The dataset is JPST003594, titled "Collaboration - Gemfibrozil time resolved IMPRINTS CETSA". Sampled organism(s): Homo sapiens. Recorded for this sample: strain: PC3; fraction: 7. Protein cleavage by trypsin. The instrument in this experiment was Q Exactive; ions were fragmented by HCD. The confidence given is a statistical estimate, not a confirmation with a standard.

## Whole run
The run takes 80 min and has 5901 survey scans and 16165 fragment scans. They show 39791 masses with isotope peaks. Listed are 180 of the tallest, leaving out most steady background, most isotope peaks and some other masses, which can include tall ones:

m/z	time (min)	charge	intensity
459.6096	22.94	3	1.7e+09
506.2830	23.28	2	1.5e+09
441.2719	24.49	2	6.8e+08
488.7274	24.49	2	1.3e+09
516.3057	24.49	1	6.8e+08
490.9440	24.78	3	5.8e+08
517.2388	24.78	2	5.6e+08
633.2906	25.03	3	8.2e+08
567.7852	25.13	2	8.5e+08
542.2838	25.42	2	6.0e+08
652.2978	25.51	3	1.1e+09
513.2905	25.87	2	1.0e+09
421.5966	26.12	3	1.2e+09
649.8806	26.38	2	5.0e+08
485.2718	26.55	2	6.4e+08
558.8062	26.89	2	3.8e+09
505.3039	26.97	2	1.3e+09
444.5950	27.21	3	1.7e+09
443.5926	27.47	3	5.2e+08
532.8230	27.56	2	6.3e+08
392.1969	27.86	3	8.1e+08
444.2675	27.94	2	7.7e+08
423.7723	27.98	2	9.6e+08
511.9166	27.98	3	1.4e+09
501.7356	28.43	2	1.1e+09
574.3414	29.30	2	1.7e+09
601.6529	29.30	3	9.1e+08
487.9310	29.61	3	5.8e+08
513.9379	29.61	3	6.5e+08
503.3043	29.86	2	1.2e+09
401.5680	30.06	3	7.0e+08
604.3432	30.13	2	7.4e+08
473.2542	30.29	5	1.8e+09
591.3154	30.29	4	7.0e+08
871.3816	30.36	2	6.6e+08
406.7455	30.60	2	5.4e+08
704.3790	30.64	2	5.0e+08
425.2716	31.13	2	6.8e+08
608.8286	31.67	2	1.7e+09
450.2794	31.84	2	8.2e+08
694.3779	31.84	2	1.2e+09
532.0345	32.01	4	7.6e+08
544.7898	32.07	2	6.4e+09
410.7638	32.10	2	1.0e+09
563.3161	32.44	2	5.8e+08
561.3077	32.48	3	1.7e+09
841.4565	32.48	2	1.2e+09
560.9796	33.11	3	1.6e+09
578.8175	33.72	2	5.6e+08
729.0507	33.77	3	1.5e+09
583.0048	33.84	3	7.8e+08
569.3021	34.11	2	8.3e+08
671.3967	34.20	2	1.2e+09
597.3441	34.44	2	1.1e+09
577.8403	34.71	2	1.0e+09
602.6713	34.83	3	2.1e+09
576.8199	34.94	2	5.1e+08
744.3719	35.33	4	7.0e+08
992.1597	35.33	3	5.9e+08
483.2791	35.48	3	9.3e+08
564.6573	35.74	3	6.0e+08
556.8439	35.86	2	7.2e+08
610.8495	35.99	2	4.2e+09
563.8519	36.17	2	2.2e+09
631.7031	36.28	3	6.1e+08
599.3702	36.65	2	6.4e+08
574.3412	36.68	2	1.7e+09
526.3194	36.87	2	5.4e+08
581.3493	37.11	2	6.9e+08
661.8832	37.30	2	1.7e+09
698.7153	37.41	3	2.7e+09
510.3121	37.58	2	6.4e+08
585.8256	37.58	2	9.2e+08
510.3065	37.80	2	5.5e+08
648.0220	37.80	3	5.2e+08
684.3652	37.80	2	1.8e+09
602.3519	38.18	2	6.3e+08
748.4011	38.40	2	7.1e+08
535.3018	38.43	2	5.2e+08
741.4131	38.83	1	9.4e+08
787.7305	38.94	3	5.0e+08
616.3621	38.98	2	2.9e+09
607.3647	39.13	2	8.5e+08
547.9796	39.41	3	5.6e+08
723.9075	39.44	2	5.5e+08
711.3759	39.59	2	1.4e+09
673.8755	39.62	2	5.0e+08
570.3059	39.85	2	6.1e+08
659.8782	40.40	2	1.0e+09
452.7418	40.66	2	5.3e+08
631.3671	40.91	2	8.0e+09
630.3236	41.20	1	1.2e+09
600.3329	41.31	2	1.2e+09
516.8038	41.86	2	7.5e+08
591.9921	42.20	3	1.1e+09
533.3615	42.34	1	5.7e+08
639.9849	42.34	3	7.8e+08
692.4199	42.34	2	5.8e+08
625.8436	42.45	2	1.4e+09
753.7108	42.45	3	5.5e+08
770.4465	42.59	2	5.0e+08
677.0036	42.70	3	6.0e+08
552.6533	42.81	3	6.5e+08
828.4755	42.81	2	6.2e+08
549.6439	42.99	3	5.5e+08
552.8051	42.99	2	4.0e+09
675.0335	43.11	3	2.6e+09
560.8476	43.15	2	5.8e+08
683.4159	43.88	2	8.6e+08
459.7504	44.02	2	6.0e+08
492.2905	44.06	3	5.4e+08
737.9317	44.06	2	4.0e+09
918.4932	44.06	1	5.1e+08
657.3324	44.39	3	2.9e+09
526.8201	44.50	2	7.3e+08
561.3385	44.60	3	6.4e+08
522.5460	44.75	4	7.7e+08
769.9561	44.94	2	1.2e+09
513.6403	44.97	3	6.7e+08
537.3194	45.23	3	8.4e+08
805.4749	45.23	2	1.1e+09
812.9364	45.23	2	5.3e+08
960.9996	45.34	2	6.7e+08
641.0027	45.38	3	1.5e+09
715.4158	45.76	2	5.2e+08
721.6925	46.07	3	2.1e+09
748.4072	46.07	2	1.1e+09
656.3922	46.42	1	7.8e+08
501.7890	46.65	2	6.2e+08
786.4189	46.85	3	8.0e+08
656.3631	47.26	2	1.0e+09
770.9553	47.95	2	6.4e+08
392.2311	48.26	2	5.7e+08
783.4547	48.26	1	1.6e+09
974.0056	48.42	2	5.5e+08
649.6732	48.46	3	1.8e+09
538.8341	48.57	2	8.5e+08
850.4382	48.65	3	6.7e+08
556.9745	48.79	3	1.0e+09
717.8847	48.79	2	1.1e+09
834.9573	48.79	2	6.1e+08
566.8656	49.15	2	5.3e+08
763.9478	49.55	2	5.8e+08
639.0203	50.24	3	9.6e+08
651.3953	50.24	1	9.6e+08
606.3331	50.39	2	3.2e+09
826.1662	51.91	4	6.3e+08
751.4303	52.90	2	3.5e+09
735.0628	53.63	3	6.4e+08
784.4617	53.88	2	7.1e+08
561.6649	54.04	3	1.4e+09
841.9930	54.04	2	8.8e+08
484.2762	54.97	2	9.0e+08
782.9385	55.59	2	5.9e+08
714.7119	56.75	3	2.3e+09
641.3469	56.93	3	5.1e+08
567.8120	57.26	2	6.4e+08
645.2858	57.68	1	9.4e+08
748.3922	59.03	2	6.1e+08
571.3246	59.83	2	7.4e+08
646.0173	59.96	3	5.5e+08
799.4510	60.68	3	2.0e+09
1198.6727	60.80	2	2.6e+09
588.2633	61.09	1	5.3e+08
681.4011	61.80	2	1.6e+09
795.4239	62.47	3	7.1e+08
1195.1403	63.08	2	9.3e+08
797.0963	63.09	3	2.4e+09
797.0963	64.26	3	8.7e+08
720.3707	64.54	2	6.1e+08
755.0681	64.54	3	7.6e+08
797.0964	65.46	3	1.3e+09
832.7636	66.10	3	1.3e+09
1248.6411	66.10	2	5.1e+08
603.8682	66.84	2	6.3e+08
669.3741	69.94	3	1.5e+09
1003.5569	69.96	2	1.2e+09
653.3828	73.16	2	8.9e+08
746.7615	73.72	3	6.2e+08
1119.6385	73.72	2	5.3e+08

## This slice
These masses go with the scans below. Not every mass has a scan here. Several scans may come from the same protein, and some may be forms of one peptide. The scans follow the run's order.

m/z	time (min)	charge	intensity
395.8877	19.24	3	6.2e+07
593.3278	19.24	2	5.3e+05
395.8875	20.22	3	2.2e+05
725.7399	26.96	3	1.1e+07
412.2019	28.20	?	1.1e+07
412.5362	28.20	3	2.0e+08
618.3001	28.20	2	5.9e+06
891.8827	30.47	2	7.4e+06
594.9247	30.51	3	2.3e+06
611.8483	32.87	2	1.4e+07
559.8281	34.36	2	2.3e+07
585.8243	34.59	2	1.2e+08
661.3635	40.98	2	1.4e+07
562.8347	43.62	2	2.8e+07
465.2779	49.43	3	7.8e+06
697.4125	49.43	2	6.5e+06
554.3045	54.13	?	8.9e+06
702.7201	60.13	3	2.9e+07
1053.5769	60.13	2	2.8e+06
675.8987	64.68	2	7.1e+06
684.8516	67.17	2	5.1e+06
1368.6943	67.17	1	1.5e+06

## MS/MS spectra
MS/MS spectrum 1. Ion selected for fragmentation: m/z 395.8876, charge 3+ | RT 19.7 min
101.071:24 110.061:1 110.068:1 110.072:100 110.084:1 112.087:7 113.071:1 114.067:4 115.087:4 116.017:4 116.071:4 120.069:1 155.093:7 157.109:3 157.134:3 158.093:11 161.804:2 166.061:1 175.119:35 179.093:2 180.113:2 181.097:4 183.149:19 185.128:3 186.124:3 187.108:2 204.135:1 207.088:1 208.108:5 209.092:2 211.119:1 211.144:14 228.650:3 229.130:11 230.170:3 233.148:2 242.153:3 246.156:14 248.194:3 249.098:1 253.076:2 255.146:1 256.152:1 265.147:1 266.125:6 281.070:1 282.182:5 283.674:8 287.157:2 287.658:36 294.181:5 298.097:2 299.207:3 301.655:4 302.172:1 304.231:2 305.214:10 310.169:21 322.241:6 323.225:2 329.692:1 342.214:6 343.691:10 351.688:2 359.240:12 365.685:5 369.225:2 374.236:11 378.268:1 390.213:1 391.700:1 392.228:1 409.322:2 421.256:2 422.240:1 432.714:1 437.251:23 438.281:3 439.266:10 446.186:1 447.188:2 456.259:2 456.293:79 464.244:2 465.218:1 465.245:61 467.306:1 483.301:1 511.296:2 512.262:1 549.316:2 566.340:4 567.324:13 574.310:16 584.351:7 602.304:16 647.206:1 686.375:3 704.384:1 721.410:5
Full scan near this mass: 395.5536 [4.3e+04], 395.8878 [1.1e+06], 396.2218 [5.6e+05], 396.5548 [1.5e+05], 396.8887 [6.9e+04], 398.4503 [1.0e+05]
What each peak is: immonium Q = 101.071, immonium H = 110.072, immonium R-NH3 = 112.087, y1-H2O+ = 157.109, int(LA-CO) = 157.134, y1-NH3+ = 158.093, y1+ = 175.119, int(PL-CO) = 183.149, int(LA) = 185.128, int(PL) = 211.144, y4++ = 228.650, y2-NH3+ = 229.130, y2+ = 246.156, int(HQ) = 266.125, int(PLA) = 282.182, b2++ = 301.655, intact tag = 305.214, y3-NH3+ = 342.214, y3+ = 359.240, b3++ = 365.685, parent-NH3+++ = 390.213, a1+ = 437.251, y4-H2O+ = 438.281, y4-NH3+ = 439.266, y4+ = 456.293, b1+ = 465.245, y5-NH3+ = 567.324, a2+ = 574.310, y5+ = 584.351, b2+ = 602.304, y6-NH3+ = 704.384, y6+ = 721.410
Peptide call: (+304.21)-C(+57.02)HQPLAR (prob. 99%)
From: Zyxin (ZYX, Q15942)

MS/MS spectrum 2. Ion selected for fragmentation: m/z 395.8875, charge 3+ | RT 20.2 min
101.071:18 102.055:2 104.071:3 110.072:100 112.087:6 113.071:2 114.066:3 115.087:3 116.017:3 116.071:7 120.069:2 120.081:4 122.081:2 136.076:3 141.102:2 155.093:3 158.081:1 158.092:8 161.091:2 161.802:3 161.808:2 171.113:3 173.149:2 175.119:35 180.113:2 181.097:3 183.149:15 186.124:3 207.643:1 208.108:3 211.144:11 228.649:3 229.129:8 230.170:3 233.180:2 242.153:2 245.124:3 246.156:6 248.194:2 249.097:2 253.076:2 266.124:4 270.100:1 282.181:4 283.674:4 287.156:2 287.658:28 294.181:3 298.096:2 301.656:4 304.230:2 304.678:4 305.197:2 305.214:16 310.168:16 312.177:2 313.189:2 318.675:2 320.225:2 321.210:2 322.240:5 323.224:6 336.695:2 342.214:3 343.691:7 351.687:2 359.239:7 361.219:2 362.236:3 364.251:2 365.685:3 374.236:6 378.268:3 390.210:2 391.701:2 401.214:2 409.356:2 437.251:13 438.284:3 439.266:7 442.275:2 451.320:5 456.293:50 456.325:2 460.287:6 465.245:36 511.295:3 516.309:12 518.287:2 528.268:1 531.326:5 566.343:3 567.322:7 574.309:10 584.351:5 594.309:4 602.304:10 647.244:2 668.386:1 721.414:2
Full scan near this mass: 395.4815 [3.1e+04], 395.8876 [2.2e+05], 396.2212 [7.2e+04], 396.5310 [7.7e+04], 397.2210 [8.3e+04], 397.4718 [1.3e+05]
Same precursor as scan 1. Shared peaks include scan 1's b3++, y1+, y2+, y3+, y4+, y4++, y5+ and y6+.
What each peak is: immonium Q = 101.071, immonium H = 110.072, immonium R-NH3 = 112.087, y1-NH3+ = 158.092, y1+ = 175.119, int(PL-CO) = 183.149, int(PL) = 211.144, y4++ = 228.649, y2-NH3+ = 229.129, y2+ = 246.156, int(HQ) = 266.124, int(PLA) = 282.181, b2++ = 301.656, intact tag = 305.214, y3-NH3+ = 342.214, y3+ = 359.239, b3++ = 365.685, parent-NH3+++ = 390.210, a1+ = 437.251, y4-H2O+ = 438.284, y4-NH3+ = 439.266, y4+ = 456.293, b1+ = 465.245, y5-NH3+ = 567.322, a2+ = 574.309, y5+ = 584.351, b2+ = 602.304, y6+ = 721.414
Peptide call: (+304.21)-C(+57.02)HQPLAR (prob. 99%)
From: Zyxin (ZYX, Q15942)

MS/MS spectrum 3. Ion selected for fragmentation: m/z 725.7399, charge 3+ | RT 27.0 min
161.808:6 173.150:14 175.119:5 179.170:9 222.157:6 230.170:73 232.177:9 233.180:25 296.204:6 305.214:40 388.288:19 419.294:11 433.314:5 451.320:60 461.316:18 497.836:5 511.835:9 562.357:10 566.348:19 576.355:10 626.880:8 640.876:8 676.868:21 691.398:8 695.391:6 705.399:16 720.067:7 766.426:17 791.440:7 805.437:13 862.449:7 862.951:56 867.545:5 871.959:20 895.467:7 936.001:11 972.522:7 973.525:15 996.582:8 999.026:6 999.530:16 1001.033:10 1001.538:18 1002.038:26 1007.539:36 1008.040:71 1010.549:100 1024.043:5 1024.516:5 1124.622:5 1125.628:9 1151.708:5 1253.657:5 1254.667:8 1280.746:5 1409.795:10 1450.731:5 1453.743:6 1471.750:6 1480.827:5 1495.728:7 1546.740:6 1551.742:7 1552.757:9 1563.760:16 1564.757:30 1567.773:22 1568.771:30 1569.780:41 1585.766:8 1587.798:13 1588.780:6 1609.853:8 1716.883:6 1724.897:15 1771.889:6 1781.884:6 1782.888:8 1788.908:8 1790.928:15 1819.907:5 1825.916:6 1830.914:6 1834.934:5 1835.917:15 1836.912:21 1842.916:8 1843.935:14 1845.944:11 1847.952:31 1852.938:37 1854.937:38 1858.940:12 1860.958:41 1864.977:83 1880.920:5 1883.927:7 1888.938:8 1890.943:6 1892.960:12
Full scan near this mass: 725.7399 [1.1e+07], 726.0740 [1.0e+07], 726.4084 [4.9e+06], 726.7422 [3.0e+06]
What each peak is: intact tag = 305.214, y1+ = 451.320, b1+ = 461.316, b3++ = 511.835, y2+ = 566.348, b4++ = 576.355, b5++ = 640.876, y3+ = 695.391, b6++ = 705.399, parent-NH3+++ = 720.067, y4+ = 766.426, b8++ = 805.437, b9++ = 862.951, y5+ = 895.467, y6+ = 1024.516, b4+ = 1151.708, b5+ = 1280.746, b6+ = 1409.795, b7+ = 1480.827, b9+ = 1724.897
Peptide call: (+304.21)-RK(+304.21)EEEEAEDK(+304.21) (prob. 99%)
From: Calreticulin (CALR, P27797)

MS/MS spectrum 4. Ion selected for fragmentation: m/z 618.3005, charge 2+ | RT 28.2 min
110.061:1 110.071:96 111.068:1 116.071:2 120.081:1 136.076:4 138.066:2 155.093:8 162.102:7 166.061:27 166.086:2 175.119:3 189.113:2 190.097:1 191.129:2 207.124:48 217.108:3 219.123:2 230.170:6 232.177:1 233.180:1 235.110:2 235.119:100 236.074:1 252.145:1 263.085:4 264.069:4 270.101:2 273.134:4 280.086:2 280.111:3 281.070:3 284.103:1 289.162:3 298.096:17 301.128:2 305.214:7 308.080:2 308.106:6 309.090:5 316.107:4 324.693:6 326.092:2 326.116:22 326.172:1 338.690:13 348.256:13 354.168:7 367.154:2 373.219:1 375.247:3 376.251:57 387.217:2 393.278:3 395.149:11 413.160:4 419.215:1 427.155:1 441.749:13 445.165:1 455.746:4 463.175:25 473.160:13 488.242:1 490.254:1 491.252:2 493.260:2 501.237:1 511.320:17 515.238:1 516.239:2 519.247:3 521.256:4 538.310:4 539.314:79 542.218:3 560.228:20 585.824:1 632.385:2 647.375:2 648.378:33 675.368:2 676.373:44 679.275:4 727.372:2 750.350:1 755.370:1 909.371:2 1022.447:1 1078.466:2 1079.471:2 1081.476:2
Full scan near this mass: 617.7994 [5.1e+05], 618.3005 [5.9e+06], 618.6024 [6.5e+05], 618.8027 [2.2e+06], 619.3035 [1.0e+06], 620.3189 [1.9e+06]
What each peak is: immonium H = 110.071, immonium F = 120.081, immonium Y = 136.076, y1+ = 166.086, int(HP-CO) = 207.124, int(HP) = 235.119, int(HC(+57.02)-CO) = 270.101, int(YH-CO) = 273.134, int(HC(+57.02)) = 298.096, int(YH) = 301.128, intact tag = 305.214, y2-H2O+ = 308.106, y2+ = 326.116, a1+ = 348.256, b1+ = 376.251, b4++ = 387.217, int(PHC(+57.02)) = 395.149, y3-H2O+ = 445.165, b5++ = 455.746, y3+ = 463.175, a2+ = 511.320, b2+ = 539.314, y4-H2O+ = 542.218, y4+ = 560.228, a3+ = 648.378, b3+ = 676.373
Peptide call: (+304.21)-AYHPHC(+57.02)F (prob. 99%)
From: Zyxin (ZYX, Q15942) (or a close relative)

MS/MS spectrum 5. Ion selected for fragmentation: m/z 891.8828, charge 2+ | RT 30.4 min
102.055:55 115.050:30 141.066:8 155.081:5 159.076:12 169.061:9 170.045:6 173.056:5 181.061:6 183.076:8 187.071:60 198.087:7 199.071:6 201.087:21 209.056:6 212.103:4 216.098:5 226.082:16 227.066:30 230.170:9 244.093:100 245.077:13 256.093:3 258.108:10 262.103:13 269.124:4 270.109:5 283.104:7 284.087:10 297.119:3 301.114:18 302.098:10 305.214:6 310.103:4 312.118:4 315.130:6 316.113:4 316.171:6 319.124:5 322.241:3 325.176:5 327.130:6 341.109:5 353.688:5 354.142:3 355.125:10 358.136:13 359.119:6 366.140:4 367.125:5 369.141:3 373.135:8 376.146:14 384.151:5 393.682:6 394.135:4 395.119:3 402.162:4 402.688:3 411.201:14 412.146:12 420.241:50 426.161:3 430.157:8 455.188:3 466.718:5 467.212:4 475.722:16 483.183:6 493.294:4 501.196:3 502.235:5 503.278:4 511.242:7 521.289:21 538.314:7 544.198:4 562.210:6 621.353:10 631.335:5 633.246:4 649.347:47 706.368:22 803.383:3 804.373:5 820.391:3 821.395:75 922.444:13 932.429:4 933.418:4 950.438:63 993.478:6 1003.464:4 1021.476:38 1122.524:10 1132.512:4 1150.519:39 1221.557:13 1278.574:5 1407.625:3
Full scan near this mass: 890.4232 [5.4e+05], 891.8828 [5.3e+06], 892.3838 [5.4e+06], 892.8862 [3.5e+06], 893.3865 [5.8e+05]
What each peak is: immonium E = 102.055, y1-H2O+ = 115.050, int(GE-CO) = 159.076, int(GE-H2O) = 169.061, int(GD) = 173.056, int(EA-H2O) = 183.076, int(GE) = 187.071, int(EA) = 201.087, y2-H2O+ = 244.093, y2-NH3+ = 245.077, int(EAG) = 258.108, y2+ = 262.103, y3-H2O+ = 301.114, y3-NH3+ = 302.098, intact tag = 305.214, int(AGEG) = 315.130, int(DEA) = 316.113, y3+ = 319.124, y4-H2O+ = 358.136, y4-NH3+ = 359.119, int(GDEA) = 373.135, y4+ = 376.146, int(TQGD) = 402.162, b1+ = 420.241, int(QGDE) = 430.157, a2+ = 493.294, b2-H2O+ = 503.278, b2+ = 521.289, y6-H2O+ = 544.198, y6+ = 562.210, a3+ = 621.353, b3-H2O+ = 631.335, y7+ = 633.246, b3+ = 649.347, b4+ = 706.368, b5-H2O+ = 803.383, b5-NH3+ = 804.373, b5+ = 821.395, a6+ = 922.444, b6-H2O+ = 932.429, b6-NH3+ = 933.418, b6+ = 950.438, a7+ = 993.478, b7-H2O+ = 1003.464, b7+ = 1021.476, a8+ = 1122.524, b8-H2O+ = 1132.512, b8+ = 1150.519, b9+ = 1221.557, b10+ = 1278.574, b11+ = 1407.625
Peptide call: (+304.21)-DTQGDEAEAGEGGEN (prob. 99%)
From: 14-3-3 protein zeta/delta (YWHAZ, P63104)

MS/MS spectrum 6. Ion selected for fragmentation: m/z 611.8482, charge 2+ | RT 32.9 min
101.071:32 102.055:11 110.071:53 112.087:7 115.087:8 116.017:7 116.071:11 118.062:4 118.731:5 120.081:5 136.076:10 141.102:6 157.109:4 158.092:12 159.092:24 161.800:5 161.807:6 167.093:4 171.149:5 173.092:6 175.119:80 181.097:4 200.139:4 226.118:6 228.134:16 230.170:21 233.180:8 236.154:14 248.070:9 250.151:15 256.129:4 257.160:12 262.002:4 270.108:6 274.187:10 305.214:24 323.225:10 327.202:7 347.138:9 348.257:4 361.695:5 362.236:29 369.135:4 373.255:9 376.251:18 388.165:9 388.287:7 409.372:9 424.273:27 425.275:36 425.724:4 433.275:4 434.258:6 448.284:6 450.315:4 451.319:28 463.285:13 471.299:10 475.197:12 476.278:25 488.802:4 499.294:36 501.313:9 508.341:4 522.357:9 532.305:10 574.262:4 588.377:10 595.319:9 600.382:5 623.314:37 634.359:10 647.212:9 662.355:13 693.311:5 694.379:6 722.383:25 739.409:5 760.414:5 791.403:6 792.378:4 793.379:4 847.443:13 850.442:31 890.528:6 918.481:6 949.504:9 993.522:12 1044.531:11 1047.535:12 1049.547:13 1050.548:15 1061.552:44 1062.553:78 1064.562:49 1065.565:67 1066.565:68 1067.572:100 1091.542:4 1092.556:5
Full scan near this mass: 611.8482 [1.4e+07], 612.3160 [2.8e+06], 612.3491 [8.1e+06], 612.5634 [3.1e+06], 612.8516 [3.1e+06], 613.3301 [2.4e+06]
What each peak is: immonium Q = 101.071, immonium R-NH3 = 112.087, y1-H2O+ = 157.109, y1-NH3+ = 158.092, y1+ = 175.119, y2-NH3+ = 257.160, y2+ = 274.187, intact tag = 305.214, a1+ = 348.257, y3+ = 373.255, b1+ = 376.251, b2+ = 463.285, y4+ = 501.313, a3+ = 595.319, y5+ = 600.382, b3+ = 623.314, b4+ = 722.383, y6+ = 760.414, y7+ = 847.443, b5+ = 850.442, b6+ = 949.504
Peptide call: (+304.21)-ASC(+57.02)VQVVR (prob. 99%)
From: Pre-mRNA-processing factor 19 (PRPF19, Q9UMS4)

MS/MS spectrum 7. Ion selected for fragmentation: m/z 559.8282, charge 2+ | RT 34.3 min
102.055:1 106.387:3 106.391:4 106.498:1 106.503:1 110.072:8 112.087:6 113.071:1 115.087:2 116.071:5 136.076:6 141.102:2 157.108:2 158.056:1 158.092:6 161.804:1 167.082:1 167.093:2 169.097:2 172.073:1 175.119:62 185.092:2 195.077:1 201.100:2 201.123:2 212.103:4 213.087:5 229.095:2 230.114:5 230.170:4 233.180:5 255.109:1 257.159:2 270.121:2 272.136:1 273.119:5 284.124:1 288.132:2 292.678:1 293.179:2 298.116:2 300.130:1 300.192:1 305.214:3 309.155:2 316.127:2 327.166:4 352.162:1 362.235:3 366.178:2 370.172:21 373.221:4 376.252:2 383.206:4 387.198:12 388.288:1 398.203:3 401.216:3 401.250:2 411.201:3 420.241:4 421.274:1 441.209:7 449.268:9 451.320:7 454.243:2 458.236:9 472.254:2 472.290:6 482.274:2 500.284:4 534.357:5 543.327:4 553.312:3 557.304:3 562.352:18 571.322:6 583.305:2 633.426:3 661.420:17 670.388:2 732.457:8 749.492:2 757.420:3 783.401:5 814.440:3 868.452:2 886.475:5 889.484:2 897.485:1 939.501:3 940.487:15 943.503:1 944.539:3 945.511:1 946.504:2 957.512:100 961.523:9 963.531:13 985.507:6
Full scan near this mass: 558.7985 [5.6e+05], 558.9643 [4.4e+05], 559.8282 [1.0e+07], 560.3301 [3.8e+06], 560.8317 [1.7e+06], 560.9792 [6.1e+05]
What each peak is: immonium R-NH3 = 112.087, y1-H2O+ = 157.108, y1-NH3+ = 158.092, y1+ = 175.119, y2-H2O+ = 272.136, y2-NH3+ = 273.119, int(APD) = 284.124, int(SLV) = 300.192, intact tag = 305.214, b1+ = 362.235, y3-NH3+ = 370.172, y3+ = 387.198, a2+ = 421.274, y4-NH3+ = 441.209, b2+ = 449.268, y4+ = 458.236, a3+ = 534.357, y5+ = 557.304, b3+ = 562.352, a4+ = 633.426, b4+ = 661.420, y6+ = 670.388, b5+ = 732.457, y7+ = 757.420, b7+ = 944.539
Peptide call: (+304.21)-GSLVAPDR (prob. 99%)
From: Alanine--tRNA ligase, cytoplasmic (AARS1, P49588)

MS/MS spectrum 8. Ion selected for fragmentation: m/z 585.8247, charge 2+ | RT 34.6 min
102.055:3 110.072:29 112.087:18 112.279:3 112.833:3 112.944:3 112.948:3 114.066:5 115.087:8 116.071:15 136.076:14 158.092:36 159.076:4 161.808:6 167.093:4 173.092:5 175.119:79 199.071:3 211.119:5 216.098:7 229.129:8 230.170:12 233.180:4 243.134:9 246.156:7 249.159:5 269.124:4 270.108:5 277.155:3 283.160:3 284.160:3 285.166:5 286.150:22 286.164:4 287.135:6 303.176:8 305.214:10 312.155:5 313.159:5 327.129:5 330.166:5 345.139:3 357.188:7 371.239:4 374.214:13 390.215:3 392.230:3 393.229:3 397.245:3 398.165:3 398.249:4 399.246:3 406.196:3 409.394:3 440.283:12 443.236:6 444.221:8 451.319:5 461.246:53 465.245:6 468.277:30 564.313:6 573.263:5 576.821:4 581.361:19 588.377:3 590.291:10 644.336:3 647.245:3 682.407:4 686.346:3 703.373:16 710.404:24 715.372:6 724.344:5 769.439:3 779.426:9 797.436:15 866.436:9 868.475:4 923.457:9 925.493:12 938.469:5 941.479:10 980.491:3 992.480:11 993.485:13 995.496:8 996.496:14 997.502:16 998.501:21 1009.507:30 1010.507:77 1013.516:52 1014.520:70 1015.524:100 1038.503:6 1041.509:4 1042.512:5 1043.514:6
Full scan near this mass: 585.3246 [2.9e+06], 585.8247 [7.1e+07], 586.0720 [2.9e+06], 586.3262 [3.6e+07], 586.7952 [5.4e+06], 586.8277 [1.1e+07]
What each peak is: immonium E = 102.055, immonium R-NH3 = 112.087, immonium Y = 136.076, y1-NH3+ = 158.092, y1+ = 175.119, int(SAG) = 216.098, y2-NH3+ = 229.129, y2+ = 246.156, y3-H2O+ = 285.166, y3-NH3+ = 286.150, y6-NH3++ = 287.135, y3+ = 303.176, intact tag = 305.214, int(LES-H2O) = 312.155, int(LES) = 330.166, int(ESAG) = 345.139, y4-NH3+ = 357.188, y4+ = 374.214, a1+ = 440.283, y5-H2O+ = 443.236, y5-NH3+ = 444.221, y5+ = 461.246, b1+ = 468.277, y6-NH3+ = 573.263, parent-H2O++ = 576.821, b2+ = 581.361, y6+ = 590.291, a3+ = 682.407, y7-NH3+ = 686.346, y7+ = 703.373, b3+ = 710.404, a4+ = 769.439, b4-H2O+ = 779.426, b4+ = 797.436, b5+ = 868.475, b6+ = 925.493
Peptide call: (+304.21)-YLESAGAR (prob. 99%)
From: Gamma-glutamyl hydrolase (GGH, Q92820)

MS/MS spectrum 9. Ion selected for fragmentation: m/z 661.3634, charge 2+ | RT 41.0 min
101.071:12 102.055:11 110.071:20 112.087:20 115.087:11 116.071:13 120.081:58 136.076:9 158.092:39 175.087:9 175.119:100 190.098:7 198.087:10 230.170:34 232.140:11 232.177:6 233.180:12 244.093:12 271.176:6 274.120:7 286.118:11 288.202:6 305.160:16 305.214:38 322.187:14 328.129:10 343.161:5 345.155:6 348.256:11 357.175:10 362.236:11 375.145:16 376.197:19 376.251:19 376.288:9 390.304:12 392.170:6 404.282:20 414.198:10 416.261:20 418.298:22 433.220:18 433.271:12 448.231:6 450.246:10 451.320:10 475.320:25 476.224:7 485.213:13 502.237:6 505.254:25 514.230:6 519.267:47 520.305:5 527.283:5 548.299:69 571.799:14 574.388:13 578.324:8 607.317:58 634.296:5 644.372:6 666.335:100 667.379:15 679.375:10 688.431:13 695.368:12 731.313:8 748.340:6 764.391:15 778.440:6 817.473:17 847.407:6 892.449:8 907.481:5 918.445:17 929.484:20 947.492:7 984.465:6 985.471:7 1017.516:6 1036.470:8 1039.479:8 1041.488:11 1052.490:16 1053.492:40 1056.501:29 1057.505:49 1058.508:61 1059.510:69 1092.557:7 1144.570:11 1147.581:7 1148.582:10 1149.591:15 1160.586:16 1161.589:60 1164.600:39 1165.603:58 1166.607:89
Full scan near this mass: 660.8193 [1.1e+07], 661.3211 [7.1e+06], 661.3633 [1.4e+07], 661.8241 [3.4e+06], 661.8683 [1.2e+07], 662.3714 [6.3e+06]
What each peak is: immonium E = 102.055, immonium R-NH3 = 112.087, y1-NH3+ = 158.092, y1+ = 175.119, y2+ = 232.140, intact tag = 305.214, y3-NH3+ = 375.145, a1+ = 376.288, y3+ = 392.170, b1+ = 404.282, b2+ = 475.320, y4+ = 505.254, b3+ = 574.388, y5+ = 634.296, b4+ = 688.431, y6-NH3+ = 731.313, y6+ = 748.340, b5+ = 817.473, y7+ = 847.407, y8+ = 918.445
Peptide call: (+304.21)-VAVNELC(+57.02)GR (prob. 99%)
From: Zyxin (ZYX, Q15942)

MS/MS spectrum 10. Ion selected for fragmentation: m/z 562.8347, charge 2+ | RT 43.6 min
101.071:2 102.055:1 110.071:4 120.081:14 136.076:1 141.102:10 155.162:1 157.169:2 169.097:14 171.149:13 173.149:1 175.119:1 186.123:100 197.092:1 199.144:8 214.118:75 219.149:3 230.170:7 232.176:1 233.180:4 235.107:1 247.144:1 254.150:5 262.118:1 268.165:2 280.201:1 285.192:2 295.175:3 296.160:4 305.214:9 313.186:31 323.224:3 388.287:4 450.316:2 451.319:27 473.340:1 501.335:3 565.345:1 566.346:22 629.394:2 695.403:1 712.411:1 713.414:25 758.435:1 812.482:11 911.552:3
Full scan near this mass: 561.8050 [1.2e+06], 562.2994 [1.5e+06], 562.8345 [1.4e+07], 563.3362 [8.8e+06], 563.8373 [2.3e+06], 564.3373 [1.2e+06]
What each peak is: immonium F = 120.081, int(VV-CO) = 171.149, a2+ = 186.123, b2-NH3+ = 197.092, int(VV) = 199.144, b2+ = 214.118, int(VF-CO) = 219.149, int(VF) = 247.144, a3+ = 285.192, b3-H2O+ = 295.175, b3-NH3+ = 296.160, intact tag = 305.214, b3+ = 313.186, y1+ = 451.319, y2+ = 566.346, y3-H2O+ = 695.403, y3+ = 713.414, y4+ = 812.482, y5+ = 911.552
Peptide call: NVVVFDK(+304.21) (prob. 98%)
From: Pre-mRNA-processing factor 19 (PRPF19, Q9UMS4) (or a close relative)

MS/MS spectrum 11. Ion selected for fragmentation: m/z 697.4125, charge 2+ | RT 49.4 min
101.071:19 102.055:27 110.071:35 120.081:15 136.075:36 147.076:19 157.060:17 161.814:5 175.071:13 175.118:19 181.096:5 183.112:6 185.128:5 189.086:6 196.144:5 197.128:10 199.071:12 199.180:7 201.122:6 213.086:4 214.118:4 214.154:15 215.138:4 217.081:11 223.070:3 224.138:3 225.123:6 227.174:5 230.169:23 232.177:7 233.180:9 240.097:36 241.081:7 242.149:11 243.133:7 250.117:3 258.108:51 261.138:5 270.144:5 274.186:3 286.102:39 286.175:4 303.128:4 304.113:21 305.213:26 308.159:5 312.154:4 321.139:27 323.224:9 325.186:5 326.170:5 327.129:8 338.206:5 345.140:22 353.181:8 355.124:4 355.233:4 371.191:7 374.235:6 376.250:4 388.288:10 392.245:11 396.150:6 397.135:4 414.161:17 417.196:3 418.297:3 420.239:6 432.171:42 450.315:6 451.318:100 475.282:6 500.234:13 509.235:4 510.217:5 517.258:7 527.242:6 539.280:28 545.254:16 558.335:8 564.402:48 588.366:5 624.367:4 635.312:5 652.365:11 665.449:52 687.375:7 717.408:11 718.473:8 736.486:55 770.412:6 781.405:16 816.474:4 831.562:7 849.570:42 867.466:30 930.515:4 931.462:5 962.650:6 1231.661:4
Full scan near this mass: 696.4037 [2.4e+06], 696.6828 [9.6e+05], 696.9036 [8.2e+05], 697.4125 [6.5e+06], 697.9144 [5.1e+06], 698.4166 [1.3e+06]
What each peak is: immonium Q = 101.071, immonium E = 102.055, a2+ = 147.076, b2-H2O+ = 157.060, b2+ = 175.071, b3-H2O+ = 286.102, int(LAT) = 286.175, b3+ = 304.113, intact tag = 305.213, int(SEQ-H2O) = 327.129, int(SEQ) = 345.140, int(EQI-H2O) = 353.181, int(QIL) = 355.233, int(EQI) = 371.191, b4-H2O+ = 414.161, b4+ = 432.171, y1+ = 451.318, a5+ = 517.258, b5-H2O+ = 527.242, b5+ = 545.254, y2+ = 564.402, y3+ = 665.449, y4-H2O+ = 718.473, y4+ = 736.486, y5-H2O+ = 831.562, y5+ = 849.570, y6+ = 962.650
Peptide call: SSEQILATLK(+304.21) (prob. 99%)
From: Pre-mRNA-processing factor 19 (PRPF19, Q9UMS4)

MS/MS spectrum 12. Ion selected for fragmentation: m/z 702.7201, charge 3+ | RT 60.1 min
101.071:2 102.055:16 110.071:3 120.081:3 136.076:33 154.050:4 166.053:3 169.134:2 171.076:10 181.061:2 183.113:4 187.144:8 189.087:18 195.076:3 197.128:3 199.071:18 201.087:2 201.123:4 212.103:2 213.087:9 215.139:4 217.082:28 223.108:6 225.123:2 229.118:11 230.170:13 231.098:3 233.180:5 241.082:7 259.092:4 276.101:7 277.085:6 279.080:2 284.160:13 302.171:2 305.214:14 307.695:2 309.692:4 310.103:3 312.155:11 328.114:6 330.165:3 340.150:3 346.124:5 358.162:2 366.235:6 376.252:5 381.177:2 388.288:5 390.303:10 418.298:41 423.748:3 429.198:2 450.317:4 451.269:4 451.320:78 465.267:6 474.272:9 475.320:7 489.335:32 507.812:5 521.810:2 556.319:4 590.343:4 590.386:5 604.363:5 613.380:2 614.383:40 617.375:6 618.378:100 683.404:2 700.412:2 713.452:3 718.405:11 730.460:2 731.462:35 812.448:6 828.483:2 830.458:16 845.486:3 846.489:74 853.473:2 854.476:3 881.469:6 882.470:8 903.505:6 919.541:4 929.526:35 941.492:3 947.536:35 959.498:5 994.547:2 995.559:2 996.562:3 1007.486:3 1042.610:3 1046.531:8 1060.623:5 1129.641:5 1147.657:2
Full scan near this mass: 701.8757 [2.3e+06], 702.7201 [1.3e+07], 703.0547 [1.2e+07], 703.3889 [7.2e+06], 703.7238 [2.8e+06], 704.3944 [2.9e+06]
What each peak is: immonium E = 102.055, immonium Y = 136.076, int(LS-H2O) = 183.113, int(TL-CO) = 187.144, int(DT-CO) = 189.087, int(TL-H2O) = 197.128, int(DT-H2O) = 199.071, int(AE) = 201.087, int(LS) = 201.123, int(TL) = 215.139, int(DT) = 217.082, int(LD) = 229.118, int(EE-CO) = 231.098, int(EE-H2O) = 241.082, int(EE) = 259.092, int(TLS-H2O) = 284.160, int(TLS) = 302.171, intact tag = 305.214, y2++ = 307.695, int(LDT-H2O) = 312.155, int(SEE-H2O) = 328.114, int(LDT) = 330.165, int(ELD-H2O) = 340.150, int(SEE) = 346.124, int(ELD) = 358.162, a1+ = 390.303, b1+ = 418.298, int(AELD) = 429.198, y1+ = 451.320, b2+ = 489.335, a3+ = 590.386, y2+ = 614.383, b3+ = 618.378, y3-H2O+ = 683.404, b4-H2O+ = 713.452, b4+ = 731.462, y4-H2O+ = 812.448, b5-H2O+ = 828.483, y4+ = 830.458, b5+ = 846.489, a6+ = 919.541, b6-H2O+ = 929.526, y5-H2O+ = 941.492, b6+ = 947.536, y5+ = 959.498, b7-H2O+ = 1042.610, y6+ = 1046.531, b7+ = 1060.623, b8-H2O+ = 1129.641, b8+ = 1147.657
Peptide call: (+304.21)-IAELDTLSEESYK(+304.21) (prob. 99%)
From: 14-3-3 protein zeta/delta (YWHAZ, P63104) (or a close relative)

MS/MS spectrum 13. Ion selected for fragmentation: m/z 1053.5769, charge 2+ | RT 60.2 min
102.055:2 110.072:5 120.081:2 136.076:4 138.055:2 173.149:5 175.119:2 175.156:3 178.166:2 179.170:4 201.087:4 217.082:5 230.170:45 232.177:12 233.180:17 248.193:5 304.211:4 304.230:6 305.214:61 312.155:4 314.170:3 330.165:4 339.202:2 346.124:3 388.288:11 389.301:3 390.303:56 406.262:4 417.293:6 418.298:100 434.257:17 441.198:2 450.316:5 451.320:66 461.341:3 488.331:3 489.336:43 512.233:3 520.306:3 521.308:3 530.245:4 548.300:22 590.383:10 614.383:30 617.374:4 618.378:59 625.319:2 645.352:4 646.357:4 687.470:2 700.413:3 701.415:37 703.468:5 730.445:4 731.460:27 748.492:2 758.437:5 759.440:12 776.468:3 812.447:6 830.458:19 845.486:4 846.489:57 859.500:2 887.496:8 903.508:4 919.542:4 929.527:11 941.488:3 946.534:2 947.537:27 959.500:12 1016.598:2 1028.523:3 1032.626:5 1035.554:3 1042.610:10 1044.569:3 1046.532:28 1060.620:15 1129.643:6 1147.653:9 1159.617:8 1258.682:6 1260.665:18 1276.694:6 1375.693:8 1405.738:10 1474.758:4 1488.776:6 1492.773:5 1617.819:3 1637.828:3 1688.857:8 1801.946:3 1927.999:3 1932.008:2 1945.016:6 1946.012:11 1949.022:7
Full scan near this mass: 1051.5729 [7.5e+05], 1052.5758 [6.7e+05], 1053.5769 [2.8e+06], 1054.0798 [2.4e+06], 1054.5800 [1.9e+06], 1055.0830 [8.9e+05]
Same neutral mass as scan 12, at another charge and at about the same time. The peaks in common include scan 12's b6+, b7+, b8+, y1+, y2+, y4+, y5+ and y6+.
What each peak is: immonium E = 102.055, immonium Y = 136.076, int(AE) = 201.087, int(DT) = 217.082, intact tag = 305.214, int(LDT-H2O) = 312.155, int(AEL) = 314.170, int(LDT) = 330.165, int(SEE) = 346.124, a1+ = 390.303, b1+ = 418.298, y1+ = 451.320, a2+ = 461.341, b2+ = 489.336, a3+ = 590.383, y2+ = 614.383, b3+ = 618.378, y3+ = 701.415, a4+ = 703.468, b4+ = 731.460, y4-H2O+ = 812.447, y4+ = 830.458, b5+ = 846.489, a6+ = 919.542, b6-H2O+ = 929.527, y5-H2O+ = 941.488, b6+ = 947.537, y5+ = 959.500, y6-H2O+ = 1028.523, a7+ = 1032.626, b7-H2O+ = 1042.610, parent-H2O++ = 1044.569, y6+ = 1046.532, b7+ = 1060.620, b8-H2O+ = 1129.643, b8+ = 1147.653, y7+ = 1159.617, b9-H2O+ = 1258.682, y8+ = 1260.665, b9+ = 1276.694, y9+ = 1375.693, b10+ = 1405.738, b11-H2O+ = 1474.758, y10+ = 1488.776, b11+ = 1492.773, y11+ = 1617.819, b12-H2O+ = 1637.828, y12+ = 1688.857
Peptide call: (+304.21)-IAELDTLSEESYK(+304.21) (prob. 99%)
From: 14-3-3 protein zeta/delta (YWHAZ, P63104) (or a close relative)

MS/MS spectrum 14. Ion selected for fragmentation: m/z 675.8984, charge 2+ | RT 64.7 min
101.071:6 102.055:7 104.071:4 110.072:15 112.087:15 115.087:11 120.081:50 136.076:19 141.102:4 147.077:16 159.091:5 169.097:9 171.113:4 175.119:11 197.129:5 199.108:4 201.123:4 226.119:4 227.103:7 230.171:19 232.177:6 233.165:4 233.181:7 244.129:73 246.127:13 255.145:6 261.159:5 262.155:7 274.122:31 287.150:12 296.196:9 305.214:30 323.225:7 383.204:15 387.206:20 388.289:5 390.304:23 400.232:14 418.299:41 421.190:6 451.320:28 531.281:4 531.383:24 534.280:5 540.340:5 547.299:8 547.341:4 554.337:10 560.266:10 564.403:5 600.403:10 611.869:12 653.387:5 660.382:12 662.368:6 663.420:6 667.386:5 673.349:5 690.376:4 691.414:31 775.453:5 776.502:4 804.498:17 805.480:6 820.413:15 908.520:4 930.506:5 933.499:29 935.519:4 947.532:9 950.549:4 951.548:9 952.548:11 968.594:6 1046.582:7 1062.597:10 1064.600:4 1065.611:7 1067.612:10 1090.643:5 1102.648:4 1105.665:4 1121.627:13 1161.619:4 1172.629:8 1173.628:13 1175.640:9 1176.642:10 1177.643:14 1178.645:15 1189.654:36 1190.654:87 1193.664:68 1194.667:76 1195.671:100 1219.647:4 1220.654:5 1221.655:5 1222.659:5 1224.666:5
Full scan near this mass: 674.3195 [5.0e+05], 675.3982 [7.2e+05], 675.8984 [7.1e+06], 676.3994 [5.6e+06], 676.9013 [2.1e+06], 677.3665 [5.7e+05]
What each peak is: immonium Q = 101.071, immonium R-NH3 = 112.087, immonium F = 120.081, y1+ = 147.077, y2-H2O+ = 226.119, y2-NH3+ = 227.103, y2+ = 244.129, intact tag = 305.214, y3-NH3+ = 383.204, int(LC(+57.02)L) = 387.206, a1+ = 390.304, y3+ = 400.232, b1+ = 418.299, int(C(+57.02)LF) = 421.190, b2+ = 531.383, y4+ = 547.299, b6++ = 554.337, y5+ = 660.382, a3+ = 663.420, parent-NH3++ = 667.386, b3+ = 691.414, a4+ = 776.502, b4+ = 804.498, y6+ = 820.413, y7+ = 933.499, b6-NH3+ = 1090.643
Peptide call: (+304.21)-ILC(+57.02)LFRPQ (prob. 99%)
From: 5-hydroxymethyl-dUMP N-hydrolase (DNPH1, O43598)

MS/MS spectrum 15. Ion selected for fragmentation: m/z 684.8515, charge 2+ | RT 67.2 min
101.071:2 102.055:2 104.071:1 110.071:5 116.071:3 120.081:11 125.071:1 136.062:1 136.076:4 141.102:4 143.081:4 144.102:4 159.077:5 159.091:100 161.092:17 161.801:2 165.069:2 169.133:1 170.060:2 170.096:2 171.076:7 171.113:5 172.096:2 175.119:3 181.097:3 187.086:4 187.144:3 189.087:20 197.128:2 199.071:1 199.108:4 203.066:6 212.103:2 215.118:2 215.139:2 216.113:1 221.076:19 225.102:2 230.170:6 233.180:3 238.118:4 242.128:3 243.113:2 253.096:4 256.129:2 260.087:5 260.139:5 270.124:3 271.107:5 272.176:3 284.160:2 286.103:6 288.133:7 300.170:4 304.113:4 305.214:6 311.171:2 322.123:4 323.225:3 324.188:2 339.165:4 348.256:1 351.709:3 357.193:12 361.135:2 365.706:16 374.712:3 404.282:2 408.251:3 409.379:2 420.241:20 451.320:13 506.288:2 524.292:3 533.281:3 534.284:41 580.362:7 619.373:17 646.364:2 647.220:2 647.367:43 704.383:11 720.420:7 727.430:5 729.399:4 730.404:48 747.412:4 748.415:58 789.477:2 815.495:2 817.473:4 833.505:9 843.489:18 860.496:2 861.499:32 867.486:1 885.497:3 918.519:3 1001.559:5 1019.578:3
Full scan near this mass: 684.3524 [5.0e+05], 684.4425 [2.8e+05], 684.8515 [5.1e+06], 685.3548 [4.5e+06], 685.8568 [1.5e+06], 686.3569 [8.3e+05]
What each peak is: immonium W = 159.091, int(TS-CO) = 161.092, int(TS-H2O) = 171.076, int(LT-CO) = 187.144, int(TS) = 189.087, int(LT-H2O) = 197.128, y2-H2O+ = 203.066, int(LT) = 215.139, y2+ = 221.076, int(WT-CO) = 260.139, int(WT-H2O) = 270.124, int(LW-CO) = 272.176, int(WT) = 288.133, int(LW) = 300.170, y3-H2O+ = 304.113, intact tag = 305.214, y3+ = 322.123, b1+ = 420.241, a2+ = 506.288, b2+ = 534.284, a3+ = 619.373, b3+ = 647.367, a4+ = 720.420, b4-H2O+ = 730.404, b4+ = 748.415, a5+ = 833.505, b5-H2O+ = 843.489, b5+ = 861.499
Peptide call: (+304.21)-DNLTLWTSD (prob. 99%)
From: 14-3-3 protein zeta/delta (YWHAZ, P63104) (or a close relative)

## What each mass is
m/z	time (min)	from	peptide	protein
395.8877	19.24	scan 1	(+304.21)-C(+57.02)HQPLAR	ZYX
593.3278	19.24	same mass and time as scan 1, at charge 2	(+304.21)-C(+57.02)HQPLAR	ZYX
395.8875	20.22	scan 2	(+304.21)-C(+57.02)HQPLAR	ZYX
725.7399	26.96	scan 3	(+304.21)-RK(+304.21)EEEEAEDK(+304.21)	CALR
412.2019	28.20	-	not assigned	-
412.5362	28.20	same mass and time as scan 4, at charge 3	(+304.21)-AYHPHC(+57.02)F	ZYX (or a close relative)
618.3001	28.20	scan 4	(+304.21)-AYHPHC(+57.02)F	ZYX (or a close relative)
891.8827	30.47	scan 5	(+304.21)-DTQGDEAEAGEGGEN	YWHAZ
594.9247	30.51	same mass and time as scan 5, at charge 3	(+304.21)-DTQGDEAEAGEGGEN	YWHAZ
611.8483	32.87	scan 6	(+304.21)-ASC(+57.02)VQVVR	PRPF19
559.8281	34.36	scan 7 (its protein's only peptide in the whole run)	(+304.21)-GSLVAPDR	AARS1 (rests on one peptide)
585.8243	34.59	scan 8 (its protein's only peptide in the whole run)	(+304.21)-YLESAGAR	GGH (rests on one peptide)
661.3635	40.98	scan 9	(+304.21)-VAVNELC(+57.02)GR	ZYX
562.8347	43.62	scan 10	NVVVFDK(+304.21)	PRPF19 (or a close relative)
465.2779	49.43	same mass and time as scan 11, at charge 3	SSEQILATLK(+304.21)	PRPF19
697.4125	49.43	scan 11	SSEQILATLK(+304.21)	PRPF19
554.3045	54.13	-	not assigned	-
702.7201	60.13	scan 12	(+304.21)-IAELDTLSEESYK(+304.21)	YWHAZ (or a close relative)
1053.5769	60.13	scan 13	(+304.21)-IAELDTLSEESYK(+304.21)	YWHAZ (or a close relative)
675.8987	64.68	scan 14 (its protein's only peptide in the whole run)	(+304.21)-ILC(+57.02)LFRPQ	DNPH1 (rests on one peptide)
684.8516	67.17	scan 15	(+304.21)-DNLTLWTSD	YWHAZ (or a close relative)
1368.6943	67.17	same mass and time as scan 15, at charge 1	(+304.21)-DNLTLWTSD	YWHAZ (or a close relative)

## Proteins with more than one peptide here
- Scans 1, 2, 4 and 9: 3 peptides of Zyxin (ZYX, Q15942). These scans cover residues 378-393 and 462-468 of its 572 residues. 1 of the peptides could also come from a close relative.
- Scans 5, 12, 13 and 15: 3 peptides of 14-3-3 protein zeta/delta (YWHAZ, P63104). These scans cover residues 200-212 and 223-245 of its 245 residues. 2 of the peptides could also come from a close relative.
- Scans 6, 10 and 11: 3 peptides of Pre-mRNA-processing factor 19 (PRPF19, Q9UMS4). These scans cover residues 245-261 and 296-303 of its 504 residues. 1 of the peptides could also come from a close relative.